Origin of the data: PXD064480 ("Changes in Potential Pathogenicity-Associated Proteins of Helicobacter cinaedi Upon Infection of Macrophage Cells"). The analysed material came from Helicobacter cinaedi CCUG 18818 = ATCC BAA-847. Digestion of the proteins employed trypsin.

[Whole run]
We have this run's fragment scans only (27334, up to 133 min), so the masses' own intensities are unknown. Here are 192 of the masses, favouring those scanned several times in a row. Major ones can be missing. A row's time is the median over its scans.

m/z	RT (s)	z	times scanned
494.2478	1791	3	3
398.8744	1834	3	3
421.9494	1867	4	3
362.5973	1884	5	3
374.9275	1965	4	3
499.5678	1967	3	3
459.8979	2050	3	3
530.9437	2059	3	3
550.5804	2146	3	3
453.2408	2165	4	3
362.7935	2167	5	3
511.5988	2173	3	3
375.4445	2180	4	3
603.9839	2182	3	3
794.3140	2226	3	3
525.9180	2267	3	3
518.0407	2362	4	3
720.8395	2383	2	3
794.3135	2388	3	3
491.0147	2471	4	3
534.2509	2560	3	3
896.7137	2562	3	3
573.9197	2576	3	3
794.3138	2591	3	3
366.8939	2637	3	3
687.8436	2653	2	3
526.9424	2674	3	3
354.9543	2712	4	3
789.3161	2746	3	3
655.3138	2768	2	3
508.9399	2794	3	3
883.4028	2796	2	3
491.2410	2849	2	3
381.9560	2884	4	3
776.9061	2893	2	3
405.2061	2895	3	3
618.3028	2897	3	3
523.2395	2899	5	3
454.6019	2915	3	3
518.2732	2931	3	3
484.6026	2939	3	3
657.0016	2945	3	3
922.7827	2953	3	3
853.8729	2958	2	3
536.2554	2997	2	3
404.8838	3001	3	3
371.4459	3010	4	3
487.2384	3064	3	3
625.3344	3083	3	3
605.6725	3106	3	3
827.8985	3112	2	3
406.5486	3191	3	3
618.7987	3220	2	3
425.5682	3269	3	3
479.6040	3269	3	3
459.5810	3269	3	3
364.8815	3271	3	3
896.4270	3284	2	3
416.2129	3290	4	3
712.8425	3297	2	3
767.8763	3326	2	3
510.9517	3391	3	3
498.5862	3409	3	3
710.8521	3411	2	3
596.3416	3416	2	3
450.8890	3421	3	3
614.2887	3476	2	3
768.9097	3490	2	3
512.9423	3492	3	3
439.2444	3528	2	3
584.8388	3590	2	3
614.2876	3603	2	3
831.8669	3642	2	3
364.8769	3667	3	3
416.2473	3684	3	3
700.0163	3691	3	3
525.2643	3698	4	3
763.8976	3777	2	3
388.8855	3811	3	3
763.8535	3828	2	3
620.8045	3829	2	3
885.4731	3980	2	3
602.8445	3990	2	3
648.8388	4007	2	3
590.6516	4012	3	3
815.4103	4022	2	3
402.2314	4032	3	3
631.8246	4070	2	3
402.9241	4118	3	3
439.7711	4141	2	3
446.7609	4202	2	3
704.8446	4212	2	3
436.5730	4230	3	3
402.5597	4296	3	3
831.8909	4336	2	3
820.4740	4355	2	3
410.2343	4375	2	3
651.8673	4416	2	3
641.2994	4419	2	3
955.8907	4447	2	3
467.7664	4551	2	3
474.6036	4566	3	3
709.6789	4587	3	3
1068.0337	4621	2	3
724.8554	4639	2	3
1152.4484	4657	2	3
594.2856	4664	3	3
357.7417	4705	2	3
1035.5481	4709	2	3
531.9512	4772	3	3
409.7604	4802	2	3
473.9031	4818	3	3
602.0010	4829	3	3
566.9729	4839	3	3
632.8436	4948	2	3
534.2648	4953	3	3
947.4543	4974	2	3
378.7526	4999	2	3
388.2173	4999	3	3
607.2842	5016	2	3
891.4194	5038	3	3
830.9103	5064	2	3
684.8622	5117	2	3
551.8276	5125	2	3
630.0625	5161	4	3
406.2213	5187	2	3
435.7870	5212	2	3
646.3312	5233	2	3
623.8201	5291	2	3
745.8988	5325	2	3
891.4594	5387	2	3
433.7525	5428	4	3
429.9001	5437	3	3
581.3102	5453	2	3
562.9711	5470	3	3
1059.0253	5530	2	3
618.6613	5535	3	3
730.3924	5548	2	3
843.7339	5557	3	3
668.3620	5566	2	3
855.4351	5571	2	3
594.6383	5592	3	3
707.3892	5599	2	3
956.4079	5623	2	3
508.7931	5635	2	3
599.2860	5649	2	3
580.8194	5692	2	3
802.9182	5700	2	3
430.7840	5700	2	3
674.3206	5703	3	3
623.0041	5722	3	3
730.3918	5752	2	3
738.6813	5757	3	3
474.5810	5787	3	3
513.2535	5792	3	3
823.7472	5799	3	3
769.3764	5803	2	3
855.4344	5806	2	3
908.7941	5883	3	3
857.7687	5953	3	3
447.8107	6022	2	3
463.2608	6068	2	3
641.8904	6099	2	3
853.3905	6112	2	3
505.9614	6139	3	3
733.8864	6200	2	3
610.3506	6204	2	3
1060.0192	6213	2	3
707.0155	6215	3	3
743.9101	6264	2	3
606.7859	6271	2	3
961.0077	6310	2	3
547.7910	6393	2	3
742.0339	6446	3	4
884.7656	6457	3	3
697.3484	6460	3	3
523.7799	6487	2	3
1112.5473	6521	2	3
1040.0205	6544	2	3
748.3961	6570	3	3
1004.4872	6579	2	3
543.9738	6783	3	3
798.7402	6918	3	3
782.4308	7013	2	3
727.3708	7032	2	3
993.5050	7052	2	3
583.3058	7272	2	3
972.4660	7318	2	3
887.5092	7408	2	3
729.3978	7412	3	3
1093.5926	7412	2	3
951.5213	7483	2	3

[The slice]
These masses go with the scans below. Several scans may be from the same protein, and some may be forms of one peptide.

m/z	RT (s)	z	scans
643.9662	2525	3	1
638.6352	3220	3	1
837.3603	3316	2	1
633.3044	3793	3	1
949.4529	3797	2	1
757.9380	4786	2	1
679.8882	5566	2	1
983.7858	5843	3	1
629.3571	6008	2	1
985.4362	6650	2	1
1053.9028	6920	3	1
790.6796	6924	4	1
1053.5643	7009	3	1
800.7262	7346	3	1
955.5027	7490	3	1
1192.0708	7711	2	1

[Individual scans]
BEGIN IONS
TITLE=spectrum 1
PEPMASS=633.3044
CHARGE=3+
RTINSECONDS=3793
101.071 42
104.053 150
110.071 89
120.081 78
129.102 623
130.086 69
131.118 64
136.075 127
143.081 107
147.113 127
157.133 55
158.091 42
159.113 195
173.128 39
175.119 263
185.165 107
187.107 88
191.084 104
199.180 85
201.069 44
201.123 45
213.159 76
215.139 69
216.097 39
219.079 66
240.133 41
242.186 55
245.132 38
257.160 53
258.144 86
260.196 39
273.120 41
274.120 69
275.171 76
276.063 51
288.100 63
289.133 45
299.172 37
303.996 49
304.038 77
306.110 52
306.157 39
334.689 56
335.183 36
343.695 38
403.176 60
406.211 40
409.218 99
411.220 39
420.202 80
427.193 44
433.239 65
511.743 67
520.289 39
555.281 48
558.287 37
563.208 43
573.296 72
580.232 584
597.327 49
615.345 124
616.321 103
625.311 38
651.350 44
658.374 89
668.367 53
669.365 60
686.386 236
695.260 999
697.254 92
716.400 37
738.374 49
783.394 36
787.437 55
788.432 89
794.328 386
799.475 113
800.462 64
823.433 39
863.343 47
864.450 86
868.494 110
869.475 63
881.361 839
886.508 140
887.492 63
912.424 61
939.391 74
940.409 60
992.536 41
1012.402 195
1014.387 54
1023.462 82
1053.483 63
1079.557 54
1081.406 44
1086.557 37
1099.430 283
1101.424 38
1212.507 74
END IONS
Sequences that fit:
- IKGTNTALSMSVDC[+57.0215]NMR, probability 0.98
Fragment annotation:
y5: 695.260
y7: 881.361
y4: 580.232
y6: 794.328
y9: 1099.430
y1: 175.119
b7: 686.386
internal-SV-CO: 159.113
y8: 1012.402
Imm-M: 104.053
b9: 886.508
b6: 615.345
b8: 799.475
b9-H2O: 868.494
internal-SM-CO: 191.084
internal-SV: 187.107
y3: 420.202
y10: 1212.507
internal-SM: 219.079
b9-NH3: 869.475
internal-SMS-H2O: 288.100
y3-NH3: 403.176
b7-H2O 2+: 334.689
b2: 242.186
b7-H2O: 668.367
internal-SMS: 306.110
internal-DC[+57.0215]: 276.063
y7-H2O: 863.343
y2-NH3: 289.133
internal-LS: 201.123
internal-SM-H2O: 201.069
y4-NH3: 563.208
y1-NH3: 158.091
internal-GTN: 273.120
y2: 306.157
internal-TN: 216.097
internal-LS-CO: 173.128
b7 2+: 343.695
b6-H2O 2+: 299.172
b11-H2O: 1086.557
b7-NH3 2+: 335.183

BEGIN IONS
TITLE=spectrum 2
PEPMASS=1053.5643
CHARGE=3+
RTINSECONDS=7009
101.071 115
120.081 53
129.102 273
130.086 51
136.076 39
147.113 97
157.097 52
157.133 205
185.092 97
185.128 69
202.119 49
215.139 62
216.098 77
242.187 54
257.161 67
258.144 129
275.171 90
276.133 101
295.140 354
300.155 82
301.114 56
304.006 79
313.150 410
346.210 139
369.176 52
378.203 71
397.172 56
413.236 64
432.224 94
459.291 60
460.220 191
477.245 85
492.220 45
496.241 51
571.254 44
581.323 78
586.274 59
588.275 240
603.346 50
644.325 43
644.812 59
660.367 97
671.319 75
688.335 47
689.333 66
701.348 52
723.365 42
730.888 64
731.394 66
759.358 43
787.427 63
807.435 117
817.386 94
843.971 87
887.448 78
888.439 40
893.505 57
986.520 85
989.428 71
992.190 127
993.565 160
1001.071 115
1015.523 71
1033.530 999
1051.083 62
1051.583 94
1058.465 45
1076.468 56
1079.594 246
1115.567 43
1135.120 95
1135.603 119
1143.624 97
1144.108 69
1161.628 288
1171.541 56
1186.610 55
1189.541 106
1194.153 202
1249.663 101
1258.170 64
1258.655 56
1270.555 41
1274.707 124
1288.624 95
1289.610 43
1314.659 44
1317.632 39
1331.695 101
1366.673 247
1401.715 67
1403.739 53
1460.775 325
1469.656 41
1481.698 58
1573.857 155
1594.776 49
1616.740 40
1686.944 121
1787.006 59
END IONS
Sequences that fit:
- AIPSQFQTQGN[+0.9840]SIVLLGEIKPEFGGSLAQK, probability 0.98
Fragment annotation:
y10: 1033.530
internal-PSQ: 313.150
internal-PSQ-H2O: 295.140
y14: 1460.775
y11: 1161.628
y1-H2O: 129.102
y21 2+: 1079.594
internal-PSQFQ: 588.275
a2: 157.133
y23 2+: 1194.153
internal-PSQF: 460.220
y19 2+: 993.565
y15: 1573.857
y3: 346.210
y2-NH3: 258.144
y28 3+: 992.190
y12: 1274.707
y16: 1686.944
y8: 807.435
Imm-Q: 101.071
internal-QF: 276.133
y24-NH3 2+: 1249.663
y25 2+: 1331.695
y1: 147.113
y22 2+: 1143.624
y7: 660.367
internal-PS: 185.092
y22-NH3 2+: 1135.120
y20 2+ iso1: 1051.583
y2: 275.171
y16 2+: 843.971
internal-LGE: 300.155
y11 2+: 581.323
internal-SQ: 216.098
y10-H2O: 1015.523
b2: 185.128
y2-H2O: 257.161
y14 2+ iso1: 731.394
y14 2+: 730.888
y24 2+: 1258.170
internal-LLGE: 413.236
y15 2+: 787.427
y20 2+: 1051.083
y4: 459.291
y17 2+: 893.505
internal-QGN[+0.9840]: 301.114
internal-IK: 242.187
Imm-F: 120.081
y13: 1403.739
internal-PS-CO: 157.097
y1-NH3: 130.086
y6: 603.346

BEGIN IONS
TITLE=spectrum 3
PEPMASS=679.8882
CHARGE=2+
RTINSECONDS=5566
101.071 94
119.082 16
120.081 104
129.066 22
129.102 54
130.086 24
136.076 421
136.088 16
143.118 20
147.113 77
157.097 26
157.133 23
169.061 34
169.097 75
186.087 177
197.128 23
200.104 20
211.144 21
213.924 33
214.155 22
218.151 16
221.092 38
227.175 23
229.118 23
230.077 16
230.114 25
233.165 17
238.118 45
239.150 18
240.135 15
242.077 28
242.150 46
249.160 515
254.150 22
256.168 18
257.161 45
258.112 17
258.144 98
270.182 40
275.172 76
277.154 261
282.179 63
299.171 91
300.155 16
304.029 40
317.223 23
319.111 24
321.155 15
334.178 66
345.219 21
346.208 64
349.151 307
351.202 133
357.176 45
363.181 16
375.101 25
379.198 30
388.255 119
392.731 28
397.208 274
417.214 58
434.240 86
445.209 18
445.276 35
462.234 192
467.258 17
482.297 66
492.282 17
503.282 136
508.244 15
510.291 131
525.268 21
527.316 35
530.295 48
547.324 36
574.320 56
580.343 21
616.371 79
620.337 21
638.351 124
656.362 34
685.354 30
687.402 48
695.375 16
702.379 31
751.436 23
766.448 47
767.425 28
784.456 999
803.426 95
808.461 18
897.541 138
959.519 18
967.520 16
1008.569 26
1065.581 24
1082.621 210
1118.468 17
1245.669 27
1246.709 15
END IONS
Sequences that fit:
- IYGQIPAIDLQK, probability 0.99
Fragment annotation:
y7: 784.456
a2: 249.160
Imm-Y: 136.076
internal-YGQ: 349.151
internal-PAID: 397.208
b2: 277.154
y10: 1082.621
b4: 462.234
internal-GQ: 186.087
y8: 897.541
y4: 503.282
internal-PAIDL: 510.291
internal-PAIDLQ: 638.351
y3: 388.255
y2-NH3: 258.144
Imm-Q: 101.071
internal-GQI: 299.171
a4: 434.240
y5: 616.371
y1: 147.113
y2: 275.172
internal-PA: 169.097
b3: 334.178
internal-IPA: 282.179
y1-H2O: 129.102
y6: 687.402
y7-H2O: 766.448
internal-QI: 242.150
internal-DLQ: 357.176
y2-H2O: 257.161
internal-YG: 221.092
y7-NH3: 767.425
y7 2+: 392.731
y9-NH3: 1008.569
y1-NH3: 130.086
internal-ID: 229.118
internal-QI-CO: 214.155
internal-IP: 211.144
b4-NH3: 445.209
internal-AID: 300.155

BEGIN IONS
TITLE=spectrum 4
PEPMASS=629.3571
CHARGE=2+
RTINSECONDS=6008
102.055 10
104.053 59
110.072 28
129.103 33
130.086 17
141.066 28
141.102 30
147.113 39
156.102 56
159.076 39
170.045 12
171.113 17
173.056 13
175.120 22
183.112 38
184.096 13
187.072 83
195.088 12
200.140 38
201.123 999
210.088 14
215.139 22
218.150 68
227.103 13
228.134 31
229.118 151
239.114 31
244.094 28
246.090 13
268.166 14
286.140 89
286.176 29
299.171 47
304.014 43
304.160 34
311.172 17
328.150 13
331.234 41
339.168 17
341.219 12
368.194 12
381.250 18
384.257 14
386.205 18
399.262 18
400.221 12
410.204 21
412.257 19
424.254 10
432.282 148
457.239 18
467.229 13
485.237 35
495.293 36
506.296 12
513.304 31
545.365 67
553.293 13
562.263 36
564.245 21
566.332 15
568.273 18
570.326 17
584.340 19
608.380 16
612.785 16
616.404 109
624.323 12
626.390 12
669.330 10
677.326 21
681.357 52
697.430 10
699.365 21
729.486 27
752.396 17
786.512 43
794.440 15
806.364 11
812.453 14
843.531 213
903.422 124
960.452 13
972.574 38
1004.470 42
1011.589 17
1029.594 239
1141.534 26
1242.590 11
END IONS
Sequences that fit:
- DIGEGGLAITLAK, probability 0.99
Fragment annotation:
a2: 201.123
y11: 1029.594
y9: 843.531
b2: 229.118
y4: 432.282
y6: 616.404
b3: 286.140
internal-GE: 187.072
y2: 218.150
y5: 545.365
internal-GGLA: 299.171
y8: 786.512
y3: 331.234
y1: 147.113
internal-GE-CO: 159.076
y2-H2O: 200.140
y10: 972.574
y1-H2O: 129.103
internal-GGL: 228.134
internal-AIT: 286.176
internal-GEG: 244.094
y7: 729.486
internal-IT: 215.139
internal-LAIT: 399.262
y11-H2O: 1011.589
y1-NH3: 130.086
internal-IG: 171.113
internal-AIT-H2O: 268.166
y11-H2O 2+: 506.296
Imm-E: 102.055

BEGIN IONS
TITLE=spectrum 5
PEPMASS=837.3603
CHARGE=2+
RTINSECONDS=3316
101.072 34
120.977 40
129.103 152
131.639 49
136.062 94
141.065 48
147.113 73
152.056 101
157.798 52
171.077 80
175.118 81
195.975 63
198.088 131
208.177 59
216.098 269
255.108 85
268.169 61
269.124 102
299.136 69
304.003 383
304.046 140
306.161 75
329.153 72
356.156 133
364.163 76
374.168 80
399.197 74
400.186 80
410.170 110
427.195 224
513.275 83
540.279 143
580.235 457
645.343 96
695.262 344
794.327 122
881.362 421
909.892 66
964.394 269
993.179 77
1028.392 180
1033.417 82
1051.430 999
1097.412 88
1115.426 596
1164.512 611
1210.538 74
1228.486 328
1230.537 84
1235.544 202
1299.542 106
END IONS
Sequences that fit:
- GTNTALSM[+15.9949]SVDC[+57.0215]NMR selected as M+1, probability 0.99
Fragment annotation:
y9-CH4SO: 1051.430
y10-CH4SO: 1164.512
y9: 1115.426
y4: 580.235
y7: 881.362
y5: 695.262
y8-CH4SO: 964.394
b5-H2O: 427.195
y11-CH4SO: 1235.544
y8: 1028.392
b6-H2O: 540.279
b4-H2O: 356.156
y6: 794.327
y11: 1299.542
y9-H2O: 1097.412
b3-H2O: 255.108
y1: 175.118
b4: 374.168
y2: 306.161
b2-H2O: 141.065

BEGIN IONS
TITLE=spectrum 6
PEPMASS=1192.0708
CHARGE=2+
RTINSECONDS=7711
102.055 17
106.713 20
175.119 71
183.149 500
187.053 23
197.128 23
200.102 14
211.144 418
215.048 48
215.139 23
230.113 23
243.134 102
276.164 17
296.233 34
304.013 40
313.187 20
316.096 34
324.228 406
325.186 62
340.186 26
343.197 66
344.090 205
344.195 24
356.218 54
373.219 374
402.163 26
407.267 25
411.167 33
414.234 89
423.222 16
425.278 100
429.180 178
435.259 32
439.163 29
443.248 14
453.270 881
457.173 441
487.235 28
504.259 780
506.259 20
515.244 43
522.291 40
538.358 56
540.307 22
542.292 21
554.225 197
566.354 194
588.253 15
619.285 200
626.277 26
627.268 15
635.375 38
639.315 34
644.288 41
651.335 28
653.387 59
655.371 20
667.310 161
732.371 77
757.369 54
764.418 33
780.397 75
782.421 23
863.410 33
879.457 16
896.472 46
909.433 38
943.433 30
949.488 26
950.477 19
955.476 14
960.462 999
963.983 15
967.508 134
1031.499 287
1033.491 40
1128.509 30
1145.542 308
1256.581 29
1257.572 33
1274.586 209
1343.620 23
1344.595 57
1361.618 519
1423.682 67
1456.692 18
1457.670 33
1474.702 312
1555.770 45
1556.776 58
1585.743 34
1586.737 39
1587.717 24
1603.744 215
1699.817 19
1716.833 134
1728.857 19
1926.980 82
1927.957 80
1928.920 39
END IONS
Sequences that fit:
- C[+39.9949]AEIPILELSENAPMLDMPTR, probability 0.75
Fragment annotation:
y8: 960.462
internal-EIPI: 453.270
y4: 504.259
y12: 1361.618
internal-IP-CO: 183.149
b4: 457.173
internal-IP: 211.144
internal-IPI: 324.228
y3: 373.219
y13: 1474.702
y10: 1145.542
y9: 1031.499
y14: 1603.744
y11: 1274.586
b3: 344.090
y5: 619.285
b5: 554.225
internal-PILEL: 566.354
a4: 429.180
b6: 667.310
y15: 1716.833
internal-EI: 243.134
y17: 1926.980
y6: 732.371
b7: 780.397
y1: 175.119
b13: 1423.682
internal-PILELS: 653.387
y12-NH3: 1344.595
internal-ILE: 356.218
b2: 215.048
y14-H2O iso1: 1586.737
b8: 909.433
a6: 639.315
y14-H2O: 1585.743
a3: 316.096
y7: 863.410
y13-NH3: 1457.670
y8-NH3: 943.433
y10-NH3: 1128.509
b4-H2O: 439.163
y11-H2O: 1256.581
y4-NH3: 487.235
internal-SENA: 402.163
internal-EIP: 340.186
a2: 187.053
internal-EI-CO: 215.139
y13-H2O: 1456.692
y2: 276.164
Imm-E: 102.055
internal-PMLDM: 588.253
y17 2+: 963.983
y17-NH3 2+: 955.476
internal-LELS: 443.248

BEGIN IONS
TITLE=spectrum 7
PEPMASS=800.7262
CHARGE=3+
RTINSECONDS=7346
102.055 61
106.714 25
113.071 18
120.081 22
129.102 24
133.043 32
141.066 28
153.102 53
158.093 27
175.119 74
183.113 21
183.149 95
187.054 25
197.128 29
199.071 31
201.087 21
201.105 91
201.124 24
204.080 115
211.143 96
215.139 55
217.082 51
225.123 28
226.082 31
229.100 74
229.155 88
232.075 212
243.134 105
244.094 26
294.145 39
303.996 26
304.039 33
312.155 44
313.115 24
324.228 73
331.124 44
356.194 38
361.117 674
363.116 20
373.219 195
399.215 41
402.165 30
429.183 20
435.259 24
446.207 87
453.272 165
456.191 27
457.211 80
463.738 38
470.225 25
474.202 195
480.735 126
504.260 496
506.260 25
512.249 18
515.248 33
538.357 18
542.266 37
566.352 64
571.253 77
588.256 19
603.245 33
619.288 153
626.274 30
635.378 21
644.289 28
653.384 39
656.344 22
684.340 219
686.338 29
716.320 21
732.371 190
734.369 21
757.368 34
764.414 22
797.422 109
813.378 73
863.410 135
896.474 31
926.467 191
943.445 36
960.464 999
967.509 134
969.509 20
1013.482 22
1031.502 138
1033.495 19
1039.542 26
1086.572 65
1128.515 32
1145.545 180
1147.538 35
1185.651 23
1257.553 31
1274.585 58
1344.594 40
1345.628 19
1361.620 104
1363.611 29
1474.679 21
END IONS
Sequences that fit:
- C[+57.0215]AEIPILELSENAPMLDMPTR, probability 0.99
Fragment annotation:
y8: 960.464
b3: 361.117
y4: 504.260
b6: 684.340
b2: 232.075
b4: 474.202
y3: 373.219
b8: 926.467
y6: 732.371
y10: 1145.545
internal-EIPI: 453.272
y5: 619.288
y9: 1031.502
y7: 863.410
y8 2+: 480.735
a2: 204.080
b7: 797.422
internal-EI: 243.134
y12: 1361.620
internal-IP: 211.143
internal-IP-CO: 183.149
internal-PM-CO: 201.105
a4: 446.207
internal-PMLD: 457.211
b5: 571.253
internal-PM: 229.100
y1: 175.119
internal-IPI: 324.228
internal-PILEL: 566.352
Imm-E: 102.055
y11: 1274.585
internal-EI-CO: 215.139
internal-SE: 217.082
internal-SEN: 331.124
y12-NH3: 1344.594
internal-PILELS: 653.384
y3-NH3: 356.194
y8-NH3: 943.445
y10-NH3: 1128.515
a1: 133.043
internal-EN-H2O: 226.082
internal-SE-H2O: 199.071
y11-NH3: 1257.553
internal-SENA: 402.165
internal-EI-H2O: 225.123
b4-H2O: 456.191
y1-NH3: 158.093
internal-EN: 244.094
b9: 1039.542
internal-LS: 201.124
internal-SEN-H2O: 313.115
a6: 656.344
y9-H2O: 1013.482
internal-LS-H2O: 183.113
internal-AE: 201.087
internal-PMLDM: 588.256

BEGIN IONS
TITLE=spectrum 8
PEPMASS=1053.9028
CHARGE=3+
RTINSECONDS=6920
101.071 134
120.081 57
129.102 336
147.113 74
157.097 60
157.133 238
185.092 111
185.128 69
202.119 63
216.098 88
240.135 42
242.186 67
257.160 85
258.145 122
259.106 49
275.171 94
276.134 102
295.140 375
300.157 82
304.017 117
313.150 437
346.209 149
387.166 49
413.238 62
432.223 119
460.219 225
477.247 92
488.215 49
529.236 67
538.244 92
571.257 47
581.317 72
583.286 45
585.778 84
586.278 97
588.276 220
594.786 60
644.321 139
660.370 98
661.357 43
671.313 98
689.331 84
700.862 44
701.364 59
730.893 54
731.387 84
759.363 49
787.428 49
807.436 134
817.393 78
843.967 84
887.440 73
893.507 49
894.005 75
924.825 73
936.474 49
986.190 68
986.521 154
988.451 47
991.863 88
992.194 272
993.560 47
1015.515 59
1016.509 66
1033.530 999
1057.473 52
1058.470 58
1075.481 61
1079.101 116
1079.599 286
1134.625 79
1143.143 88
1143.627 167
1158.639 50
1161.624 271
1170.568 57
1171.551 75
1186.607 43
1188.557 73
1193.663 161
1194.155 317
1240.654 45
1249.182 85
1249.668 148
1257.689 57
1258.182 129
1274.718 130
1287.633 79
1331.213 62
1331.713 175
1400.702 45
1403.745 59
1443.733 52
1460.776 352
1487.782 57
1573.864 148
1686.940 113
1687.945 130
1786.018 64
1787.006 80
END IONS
Sequences that fit:
- AIPSQFQTQGNSIVLLGEIKPEFGGSLAQK selected as M+2, probability 0.60
- AIPSQFQTQGN[+0.9840]SIVLLGEIKPEFGGSLAQK selected as M+1, probability 0.25
- AIPSQFQTQ[+0.9840]GNSIVLLGEIKPEFGGSLAQK selected as M+1, probability 0.05
Fragment annotation (best match):
y10: 1033.530
internal-PSQ: 313.150
internal-PSQ-H2O: 295.140
y14: 1460.776
y1-H2O: 129.102
y23 2+ iso1: 1194.155
y21 2+ iso1: 1079.599
y28 3+ iso1: 992.194
y11: 1161.624
a2: 157.133
internal-PSQF: 460.219
internal-PSQFQ: 588.276
y25 2+ iso1: 1331.713
y11-H2O: 1143.627
y23 2+: 1193.663
y3: 346.209
b23 2+: 1249.668
y15: 1573.864
Imm-Q: 101.071
y8: 807.436
y16 iso1: 1687.945
y12: 1274.718
y24 2+ iso1: 1258.182
y2-NH3: 258.145
y21 2+: 1079.101
y16: 1686.940
internal-PS: 185.092
internal-QF: 276.134
y7: 660.370
y2: 275.171
y28 3+: 991.863
internal-SQ: 216.098
y22 2+: 1143.143
y2-H2O: 257.160
y24-NH3 2+: 1249.182
y16 2+: 843.967
internal-LGE: 300.157
y17 iso1: 1787.006
y22-NH3 2+: 1134.625
y17 2+ iso1: 894.005
y1: 147.113
y11 2+: 581.317
b2: 185.128
internal-IK: 242.186
y10-NH3: 1016.509
y17: 1786.018
internal-LLGE: 413.238
y25 2+: 1331.213
internal-PS-CO: 157.097
y10-H2O: 1015.515
y13: 1403.745
Imm-F: 120.081
y24 2+: 1257.689
y14 2+: 730.893
y14-NH3: 1443.733
y9: 936.474
internal-PEFGG: 488.215
y17 2+: 893.507
internal-GNS: 259.106
y15 2+: 787.428
y19 2+: 993.560
b23-H2O 2+: 1240.654

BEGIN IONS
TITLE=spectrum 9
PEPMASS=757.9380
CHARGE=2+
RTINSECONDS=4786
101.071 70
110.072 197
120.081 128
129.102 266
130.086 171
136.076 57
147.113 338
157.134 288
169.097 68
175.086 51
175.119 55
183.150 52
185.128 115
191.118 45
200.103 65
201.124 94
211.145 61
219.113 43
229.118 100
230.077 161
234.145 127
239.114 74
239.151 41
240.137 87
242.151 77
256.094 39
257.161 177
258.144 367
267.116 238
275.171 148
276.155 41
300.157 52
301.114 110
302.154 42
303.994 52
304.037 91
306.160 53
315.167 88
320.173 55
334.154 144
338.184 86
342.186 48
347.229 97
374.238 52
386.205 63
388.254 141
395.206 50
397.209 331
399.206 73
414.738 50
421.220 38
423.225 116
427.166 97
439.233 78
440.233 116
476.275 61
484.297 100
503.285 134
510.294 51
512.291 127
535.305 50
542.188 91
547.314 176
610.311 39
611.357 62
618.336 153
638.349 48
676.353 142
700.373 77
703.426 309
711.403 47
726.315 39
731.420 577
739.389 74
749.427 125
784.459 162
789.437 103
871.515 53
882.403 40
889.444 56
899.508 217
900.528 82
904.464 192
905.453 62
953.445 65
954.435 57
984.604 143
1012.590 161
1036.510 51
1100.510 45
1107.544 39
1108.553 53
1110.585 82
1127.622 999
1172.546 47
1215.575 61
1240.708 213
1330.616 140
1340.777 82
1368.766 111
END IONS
Compared with scan 3, this peptide measures about 156.10 Da heavier. Shared peaks include that scan's y1, y2, y3, y4 and y7. Shifted by that mass: that scan's b4 to 618.336 (b5 here).
Sequences that fit:
- RIYGQIPAIDLQK, probability 0.99
Fragment annotation:
b10: 1127.622
b6: 731.420
y2-NH3: 258.144
y1: 147.113
internal-PAID: 397.209
a6: 703.426
y1-H2O: 129.102
b8: 899.508
b11: 1240.708
y2-H2O: 257.161
y1-NH3: 130.086
y7: 784.459
b9: 1012.590
b5: 618.336
y2: 275.171
a9: 984.604
y3: 388.254
y4: 503.285
parent-NH3 2+: 749.427
b12: 1368.766
a12: 1340.777
b10-NH3: 1110.585
Imm-Q: 101.071
Imm-Y: 136.076
a8: 871.515
internal-AID: 300.157
internal-PAIDL: 510.294
b7 2+: 414.738
internal-PAIDLQ: 638.349

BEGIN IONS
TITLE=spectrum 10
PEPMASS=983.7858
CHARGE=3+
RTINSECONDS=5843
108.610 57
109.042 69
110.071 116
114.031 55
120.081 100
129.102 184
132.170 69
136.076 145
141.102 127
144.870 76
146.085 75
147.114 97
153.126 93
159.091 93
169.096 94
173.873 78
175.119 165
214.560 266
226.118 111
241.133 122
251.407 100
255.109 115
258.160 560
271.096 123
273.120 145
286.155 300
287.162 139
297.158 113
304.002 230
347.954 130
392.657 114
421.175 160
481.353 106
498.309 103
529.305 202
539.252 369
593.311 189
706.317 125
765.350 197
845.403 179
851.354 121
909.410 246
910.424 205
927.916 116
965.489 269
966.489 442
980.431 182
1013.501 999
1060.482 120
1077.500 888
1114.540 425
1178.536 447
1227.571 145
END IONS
Sequences that fit:
- WVYEQYDSSVQGNTITPAGSGDASM[+15.9949]IR selected as M+1, probability 0.90
Fragment annotation:
y11-CH4SO: 1013.501
y11: 1077.500
a2: 258.160
y12: 1178.536
y12-CH4SO: 1114.540
y11 2+: 539.252
b2: 286.155
y9: 909.410
y5-CH4SO: 529.305
y7: 765.350
y5: 593.311
y10: 980.431
y1: 175.119
internal-YEQ: 421.175
Imm-Y: 136.076
internal-GNT: 273.120
b5: 706.317
y11-NH3: 1060.482
internal-GNT-H2O: 255.109
y5 2+: 297.158
internal-PAG: 226.118
Imm-W: 159.091

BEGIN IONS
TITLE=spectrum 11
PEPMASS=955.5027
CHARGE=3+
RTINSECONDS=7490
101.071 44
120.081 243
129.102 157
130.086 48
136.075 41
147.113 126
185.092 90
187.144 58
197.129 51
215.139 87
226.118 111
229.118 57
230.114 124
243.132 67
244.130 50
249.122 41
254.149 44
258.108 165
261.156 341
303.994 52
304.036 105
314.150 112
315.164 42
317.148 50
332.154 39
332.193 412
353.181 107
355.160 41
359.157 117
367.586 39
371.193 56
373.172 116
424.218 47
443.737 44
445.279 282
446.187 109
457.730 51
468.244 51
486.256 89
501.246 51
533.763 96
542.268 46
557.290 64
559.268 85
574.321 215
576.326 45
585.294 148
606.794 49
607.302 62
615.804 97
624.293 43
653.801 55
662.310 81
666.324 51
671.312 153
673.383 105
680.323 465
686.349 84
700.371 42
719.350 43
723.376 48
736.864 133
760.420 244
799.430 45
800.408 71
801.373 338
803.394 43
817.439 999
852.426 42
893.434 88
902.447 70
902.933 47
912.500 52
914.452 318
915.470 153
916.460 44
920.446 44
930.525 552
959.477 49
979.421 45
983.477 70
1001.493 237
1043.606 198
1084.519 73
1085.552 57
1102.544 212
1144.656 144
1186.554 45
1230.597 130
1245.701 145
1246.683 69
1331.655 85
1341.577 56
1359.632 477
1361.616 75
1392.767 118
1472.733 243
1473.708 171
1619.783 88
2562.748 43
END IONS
Sequences that fit:
- ADRLETDLSTQEIFTTLLGSVEIANK, probability 0.99
Fragment annotation:
y8: 817.439
y9: 930.525
b12: 1359.632
b12 2+: 680.323
y3: 332.193
y2: 261.156
b7: 801.373
b8: 914.452
y4: 445.279
y7: 760.420
Imm-F: 120.081
b13: 1472.733
b9: 1001.493
y5: 574.321
b10: 1102.544
y10: 1043.606
internal-QE: 258.108
y1-H2O: 129.102
b12-H2O 2+: 671.312
b5: 585.294
y12: 1245.701
y11: 1144.656
b13 2+: 736.864
b11: 1230.597
y1: 147.113
internal-TQ: 230.114
y13: 1392.767
internal-TQE: 359.157
internal-GSVE: 373.172
internal-STQE: 446.187
internal-QEI-H2O: 353.181
y6: 673.383
b11 2+: 615.804
b14: 1619.783
internal-TL: 215.139
b6: 686.349
b10-H2O: 1084.519
y8-NH3: 800.408
b9-H2O: 983.477
b16-H2O 2+: 902.447
internal-LE: 243.132
y5-NH3: 557.290
internal-TL-CO: 187.144
internal-DL: 229.118
internal-QEI: 371.193
y9-H2O: 912.500
b8 2+: 457.730
b9 2+: 501.246
internal-TL-H2O: 197.129
y2-NH3: 244.130
internal-STQ: 317.148
b11-H2O 2+: 606.794
b17-NH3 2+: 959.477
y1-NH3: 130.086
b16-NH3 2+: 902.933
y8-H2O: 799.430
Imm-Q: 101.071
b15-NH3 2+: 852.426
y3-NH3: 315.164
internal-FT: 249.122

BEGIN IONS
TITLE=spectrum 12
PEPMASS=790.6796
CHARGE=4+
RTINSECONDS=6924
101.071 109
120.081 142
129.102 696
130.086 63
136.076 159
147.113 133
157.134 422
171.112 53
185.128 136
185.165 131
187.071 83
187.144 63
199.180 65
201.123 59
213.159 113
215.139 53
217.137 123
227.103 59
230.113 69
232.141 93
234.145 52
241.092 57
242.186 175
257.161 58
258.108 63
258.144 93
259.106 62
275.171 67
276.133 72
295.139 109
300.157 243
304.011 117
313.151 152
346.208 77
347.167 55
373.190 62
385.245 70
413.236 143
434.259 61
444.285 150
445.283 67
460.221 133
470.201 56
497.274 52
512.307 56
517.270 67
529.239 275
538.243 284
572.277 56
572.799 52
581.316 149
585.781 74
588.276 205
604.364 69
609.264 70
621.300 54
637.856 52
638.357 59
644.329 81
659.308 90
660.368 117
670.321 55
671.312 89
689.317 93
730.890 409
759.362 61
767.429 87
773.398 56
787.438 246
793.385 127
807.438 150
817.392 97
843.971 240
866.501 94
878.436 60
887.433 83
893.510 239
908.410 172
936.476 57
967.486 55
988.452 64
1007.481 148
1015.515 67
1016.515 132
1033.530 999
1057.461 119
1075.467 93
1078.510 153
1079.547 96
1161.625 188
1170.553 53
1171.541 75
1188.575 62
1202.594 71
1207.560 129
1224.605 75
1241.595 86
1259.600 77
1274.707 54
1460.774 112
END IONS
Sequences that fit:
- AIPSQFQTQGNSIVLLGEIKPEFGGSLAQK selected as M+2, probability 0.99
Fragment annotation:
y10: 1033.530
y1-H2O: 129.102
a2: 157.134
y14 2+: 730.890
y15 2+: 787.438
internal-LGE: 300.157
y16 2+: 843.971
y17 2+: 893.510
internal-PSQFQ: 588.276
y11: 1161.625
internal-IK: 242.186
internal-PSQ: 313.151
y8: 807.438
y11 2+: 581.316
internal-LLGE: 413.236
Imm-F: 120.081
b2: 185.128
internal-PSQF: 460.221
y1: 147.113
y10-H2O iso1: 1016.515
internal-IV-CO: 185.165
y7: 660.368
internal-IV: 213.159
y14: 1460.774
Imm-Q: 101.071
internal-PSQ-H2O: 295.139
y2-NH3: 258.144
b12-H2O: 1241.595
internal-GE: 187.071
y3: 346.208
b12: 1259.600
internal-QF: 276.133
internal-QT: 230.113
y2: 275.171
y10-H2O: 1015.515
y10 2+: 517.270
y1-NH3: 130.086
internal-PE: 227.103
internal-SI: 201.123
y12 2+ iso1: 638.357
y2-H2O: 257.161
y9: 936.476
y12: 1274.707
internal-LG: 171.112
y11-NH3 2+: 572.799
b5: 497.274
y12 2+: 637.856

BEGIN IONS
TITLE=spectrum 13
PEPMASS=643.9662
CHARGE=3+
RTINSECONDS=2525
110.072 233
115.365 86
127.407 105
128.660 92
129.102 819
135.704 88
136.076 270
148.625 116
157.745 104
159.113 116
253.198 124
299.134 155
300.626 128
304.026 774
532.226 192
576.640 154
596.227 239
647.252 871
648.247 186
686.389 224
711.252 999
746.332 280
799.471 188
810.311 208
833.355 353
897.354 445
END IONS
Sequences that fit:
- IKGTNTALSM[+15.9949]SVDC[+57.0215]NM[+15.9949]R, probability 0.90
Fragment annotation:
y5: 711.252
y5-CH4SO: 647.252
y7: 897.354
y7-CH4SO: 833.355
y4: 596.227
b7: 686.389
y6: 810.311
y4-CH4SO: 532.226
b8: 799.471

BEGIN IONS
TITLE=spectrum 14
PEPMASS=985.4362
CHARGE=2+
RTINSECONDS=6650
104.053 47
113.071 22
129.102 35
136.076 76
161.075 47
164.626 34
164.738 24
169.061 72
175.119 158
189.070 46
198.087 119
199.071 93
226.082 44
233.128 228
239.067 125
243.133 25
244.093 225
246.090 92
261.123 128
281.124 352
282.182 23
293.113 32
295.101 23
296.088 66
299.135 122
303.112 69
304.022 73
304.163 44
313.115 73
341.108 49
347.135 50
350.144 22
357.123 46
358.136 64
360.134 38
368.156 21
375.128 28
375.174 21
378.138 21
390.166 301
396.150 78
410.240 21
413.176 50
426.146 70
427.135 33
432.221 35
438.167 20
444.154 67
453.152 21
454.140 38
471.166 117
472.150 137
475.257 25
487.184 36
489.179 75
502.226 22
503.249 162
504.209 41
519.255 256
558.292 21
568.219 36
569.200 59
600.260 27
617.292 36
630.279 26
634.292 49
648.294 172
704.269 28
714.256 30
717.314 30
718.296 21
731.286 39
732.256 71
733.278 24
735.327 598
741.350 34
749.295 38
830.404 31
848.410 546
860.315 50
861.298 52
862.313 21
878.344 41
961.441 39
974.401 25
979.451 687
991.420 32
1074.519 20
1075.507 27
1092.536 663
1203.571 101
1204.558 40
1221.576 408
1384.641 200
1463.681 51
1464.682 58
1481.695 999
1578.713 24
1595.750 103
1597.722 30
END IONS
Sequences that fit:
- EGGMNPYELMLSESQER, probability 0.99
Fragment annotation:
y12: 1481.695
y8: 979.451
y9: 1092.536
y6: 735.327
y7: 848.410
y10: 1221.576
internal-PYE: 390.166
y4: 519.255
internal-PY-CO: 233.128
b3: 244.093
y11: 1384.641
y5: 648.294
internal-PYEL: 503.249
y1: 175.119
b5-NH3: 472.150
internal-PY: 261.123
b5-H2O: 471.166
y13: 1595.750
y10-H2O: 1203.571
internal-MN: 246.090
Imm-Y: 136.076
b5: 489.179
b2-H2O: 169.061
internal-GMN: 303.112
b6-NH3: 569.200
y12-NH3: 1464.682
y12-H2O: 1463.681
internal-PYELM: 634.292
Imm-M: 104.053
internal-GM-CO: 161.075
b4-H2O: 357.123
internal-GM: 189.070
b3-H2O: 226.082
y2: 304.163
b8: 878.344
internal-NPYE: 504.209
y10-NH3: 1204.558
y8-H2O: 961.441
b7-H2O: 731.286
b7: 749.295
internal-GGMN: 360.134
b6-H2O: 568.219
y3: 432.221
y12 2+: 741.350
b9: 991.420
internal-YE: 293.113
y7-H2O: 830.404
y6-H2O: 717.314
y9-NH3: 1075.507
y5-H2O: 630.279
b9-NH3: 974.401
internal-EL: 243.133
y13-NH3: 1578.713
y4-NH3: 502.226
y6-NH3: 718.296
y9-H2O: 1074.519

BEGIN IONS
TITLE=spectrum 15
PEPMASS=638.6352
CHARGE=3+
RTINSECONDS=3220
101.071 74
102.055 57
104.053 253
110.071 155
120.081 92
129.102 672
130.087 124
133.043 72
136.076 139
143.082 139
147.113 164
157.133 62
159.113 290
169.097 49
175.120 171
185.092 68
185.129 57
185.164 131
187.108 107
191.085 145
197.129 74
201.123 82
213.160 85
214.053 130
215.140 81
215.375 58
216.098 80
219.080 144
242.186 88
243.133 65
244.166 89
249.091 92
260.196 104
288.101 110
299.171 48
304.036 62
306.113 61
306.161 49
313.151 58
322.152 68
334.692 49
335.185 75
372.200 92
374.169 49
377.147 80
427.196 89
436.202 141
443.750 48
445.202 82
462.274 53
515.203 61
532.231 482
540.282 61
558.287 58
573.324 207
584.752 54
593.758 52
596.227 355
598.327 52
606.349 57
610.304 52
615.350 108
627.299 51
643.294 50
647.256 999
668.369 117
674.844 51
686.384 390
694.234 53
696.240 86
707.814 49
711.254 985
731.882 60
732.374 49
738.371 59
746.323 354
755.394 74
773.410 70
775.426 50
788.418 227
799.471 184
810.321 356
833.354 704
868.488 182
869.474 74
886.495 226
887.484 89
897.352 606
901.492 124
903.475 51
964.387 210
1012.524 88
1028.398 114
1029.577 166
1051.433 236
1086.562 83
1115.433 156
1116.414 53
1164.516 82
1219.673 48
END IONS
Relative to scan 13, this peptide measures about 15.99 Da lighter. Shared peaks include that scan's b7, b8, y4, y5, y6 and y7.
Sequences that fit:
- IKGTNTALSMSVDC[+57.0215]NM[+15.9949]R, probability 0.98
Fragment annotation:
y5-CH4SO: 647.256
y5: 711.254
y7-CH4SO: 833.354
y7: 897.352
y4-CH4SO: 532.231
b7: 686.384
y6: 810.321
y4: 596.227
y6-CH4SO: 746.323
Imm-M: 104.053
y9-CH4SO: 1051.433
b9: 886.495
b8: 799.471
b9-H2O: 868.488
y1: 175.120
y9: 1115.433
y3: 436.202
b7-H2O: 668.369
y8: 1028.398
internal-SMS-H2O: 288.101
b6: 615.350
y3-CH4SO: 372.200
b2: 242.186
b11-H2O: 1086.562
y10-CH4SO: 1164.516
b7-NH3 2+: 335.185
b9-NH3: 869.474
Imm-C(cam): 133.043
y2: 322.152
internal-SMS: 306.113
y5-NH3: 694.234
b6-NH3: 598.327
b7-H2O 2+: 334.692
internal-GTNT: 374.169
b9 2+: 443.750
b6-H2O 2+: 299.171

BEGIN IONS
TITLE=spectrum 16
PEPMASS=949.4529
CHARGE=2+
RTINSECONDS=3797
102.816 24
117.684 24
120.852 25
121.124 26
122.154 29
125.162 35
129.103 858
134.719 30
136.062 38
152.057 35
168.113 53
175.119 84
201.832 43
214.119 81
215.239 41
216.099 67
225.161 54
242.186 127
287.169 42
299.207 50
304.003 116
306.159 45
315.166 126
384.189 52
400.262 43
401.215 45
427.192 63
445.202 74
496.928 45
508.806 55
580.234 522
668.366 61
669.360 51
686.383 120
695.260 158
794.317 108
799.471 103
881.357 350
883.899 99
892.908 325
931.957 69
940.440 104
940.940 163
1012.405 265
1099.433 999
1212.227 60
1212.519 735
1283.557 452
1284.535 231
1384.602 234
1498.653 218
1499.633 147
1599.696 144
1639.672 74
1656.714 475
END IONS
Same neutral mass as scan 1, at another charge and at about the same time. Recurring here: that scan's y2, y4, y5, y6, y7, y8, y9 and y10.
Sequences that fit:
- IKGTNTALSMSVDC[+57.0215]NMR, probability 0.99
Fragment annotation:
y9: 1099.433
y10: 1212.519
y4: 580.234
y15: 1656.714
y11: 1283.557
y7: 881.357
y16 2+: 892.908
y8: 1012.405
y12: 1384.602
y13: 1498.653
parent-NH3 2+: 940.940
y5: 695.260
y14: 1599.696
b2: 242.186
b7: 686.383
y6: 794.317
parent-H2O 2+: 940.440
b8: 799.471
y16-H2O 2+: 883.899
y1: 175.119
y15-NH3: 1639.672
internal-TN: 216.099
b7-H2O: 668.366
b2-NH3: 225.161
b7-NH3: 669.360
b3: 299.207
internal-KGTN: 401.215
y2: 306.159
b4: 400.262
internal-KGT: 287.169

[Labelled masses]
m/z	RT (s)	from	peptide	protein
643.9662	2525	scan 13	IKGTNTALSM[+15.9949]SVDC[+57.0215]NM[+15.9949]R	purL
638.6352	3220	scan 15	IKGTNTALSMSVDC[+57.0215]NM[+15.9949]R	purL
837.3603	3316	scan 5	GTNTALSM[+15.9949]SVDC[+57.0215]NMR selected as M+1	purL
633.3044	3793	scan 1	IKGTNTALSMSVDC[+57.0215]NMR	purL
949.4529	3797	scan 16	IKGTNTALSMSVDC[+57.0215]NMR	purL
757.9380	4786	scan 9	RIYGQIPAIDLQK	purL
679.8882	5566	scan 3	IYGQIPAIDLQK	purL
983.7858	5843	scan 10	WVYEQYDSSVQGNTITPAGSGDASM[+15.9949]IR selected as M+1	purL
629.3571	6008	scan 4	DIGEGGLAITLAK	purL
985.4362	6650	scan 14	EGGMNPYELMLSESQER	purL
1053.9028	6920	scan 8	AIPSQFQTQGNSIVLLGEIKPEFGGSLAQK selected as M+2 (uncertain)	purL
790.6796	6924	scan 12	AIPSQFQTQGNSIVLLGEIKPEFGGSLAQK selected as M+2	purL
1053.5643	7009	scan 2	AIPSQFQTQGN[+0.9840]SIVLLGEIKPEFGGSLAQK	purL
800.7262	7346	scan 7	C[+57.0215]AEIPILELSENAPMLDMPTR	purL
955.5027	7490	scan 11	ADRLETDLSTQEIFTTLLGSVEIANK	purL
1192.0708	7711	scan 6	C[+39.9949]AEIPILELSENAPMLDMPTR (uncertain)	purL, if the peptide is right

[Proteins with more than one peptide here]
- Scans 1, 2, 3, 4, 5, 7, 8, 9, 10, 11, 12, 13, 14, 15 and 16: 10 peptides of Phosphoribosylformylglycinamidine synthase subunit PurL (purL, A0ABN0BDH4). These scans cover residues 310-326, 371-391, 400-425, 427-470, 571-600, 605-617 and 639-651 of its 745 residues. Scan 6 may belong here too.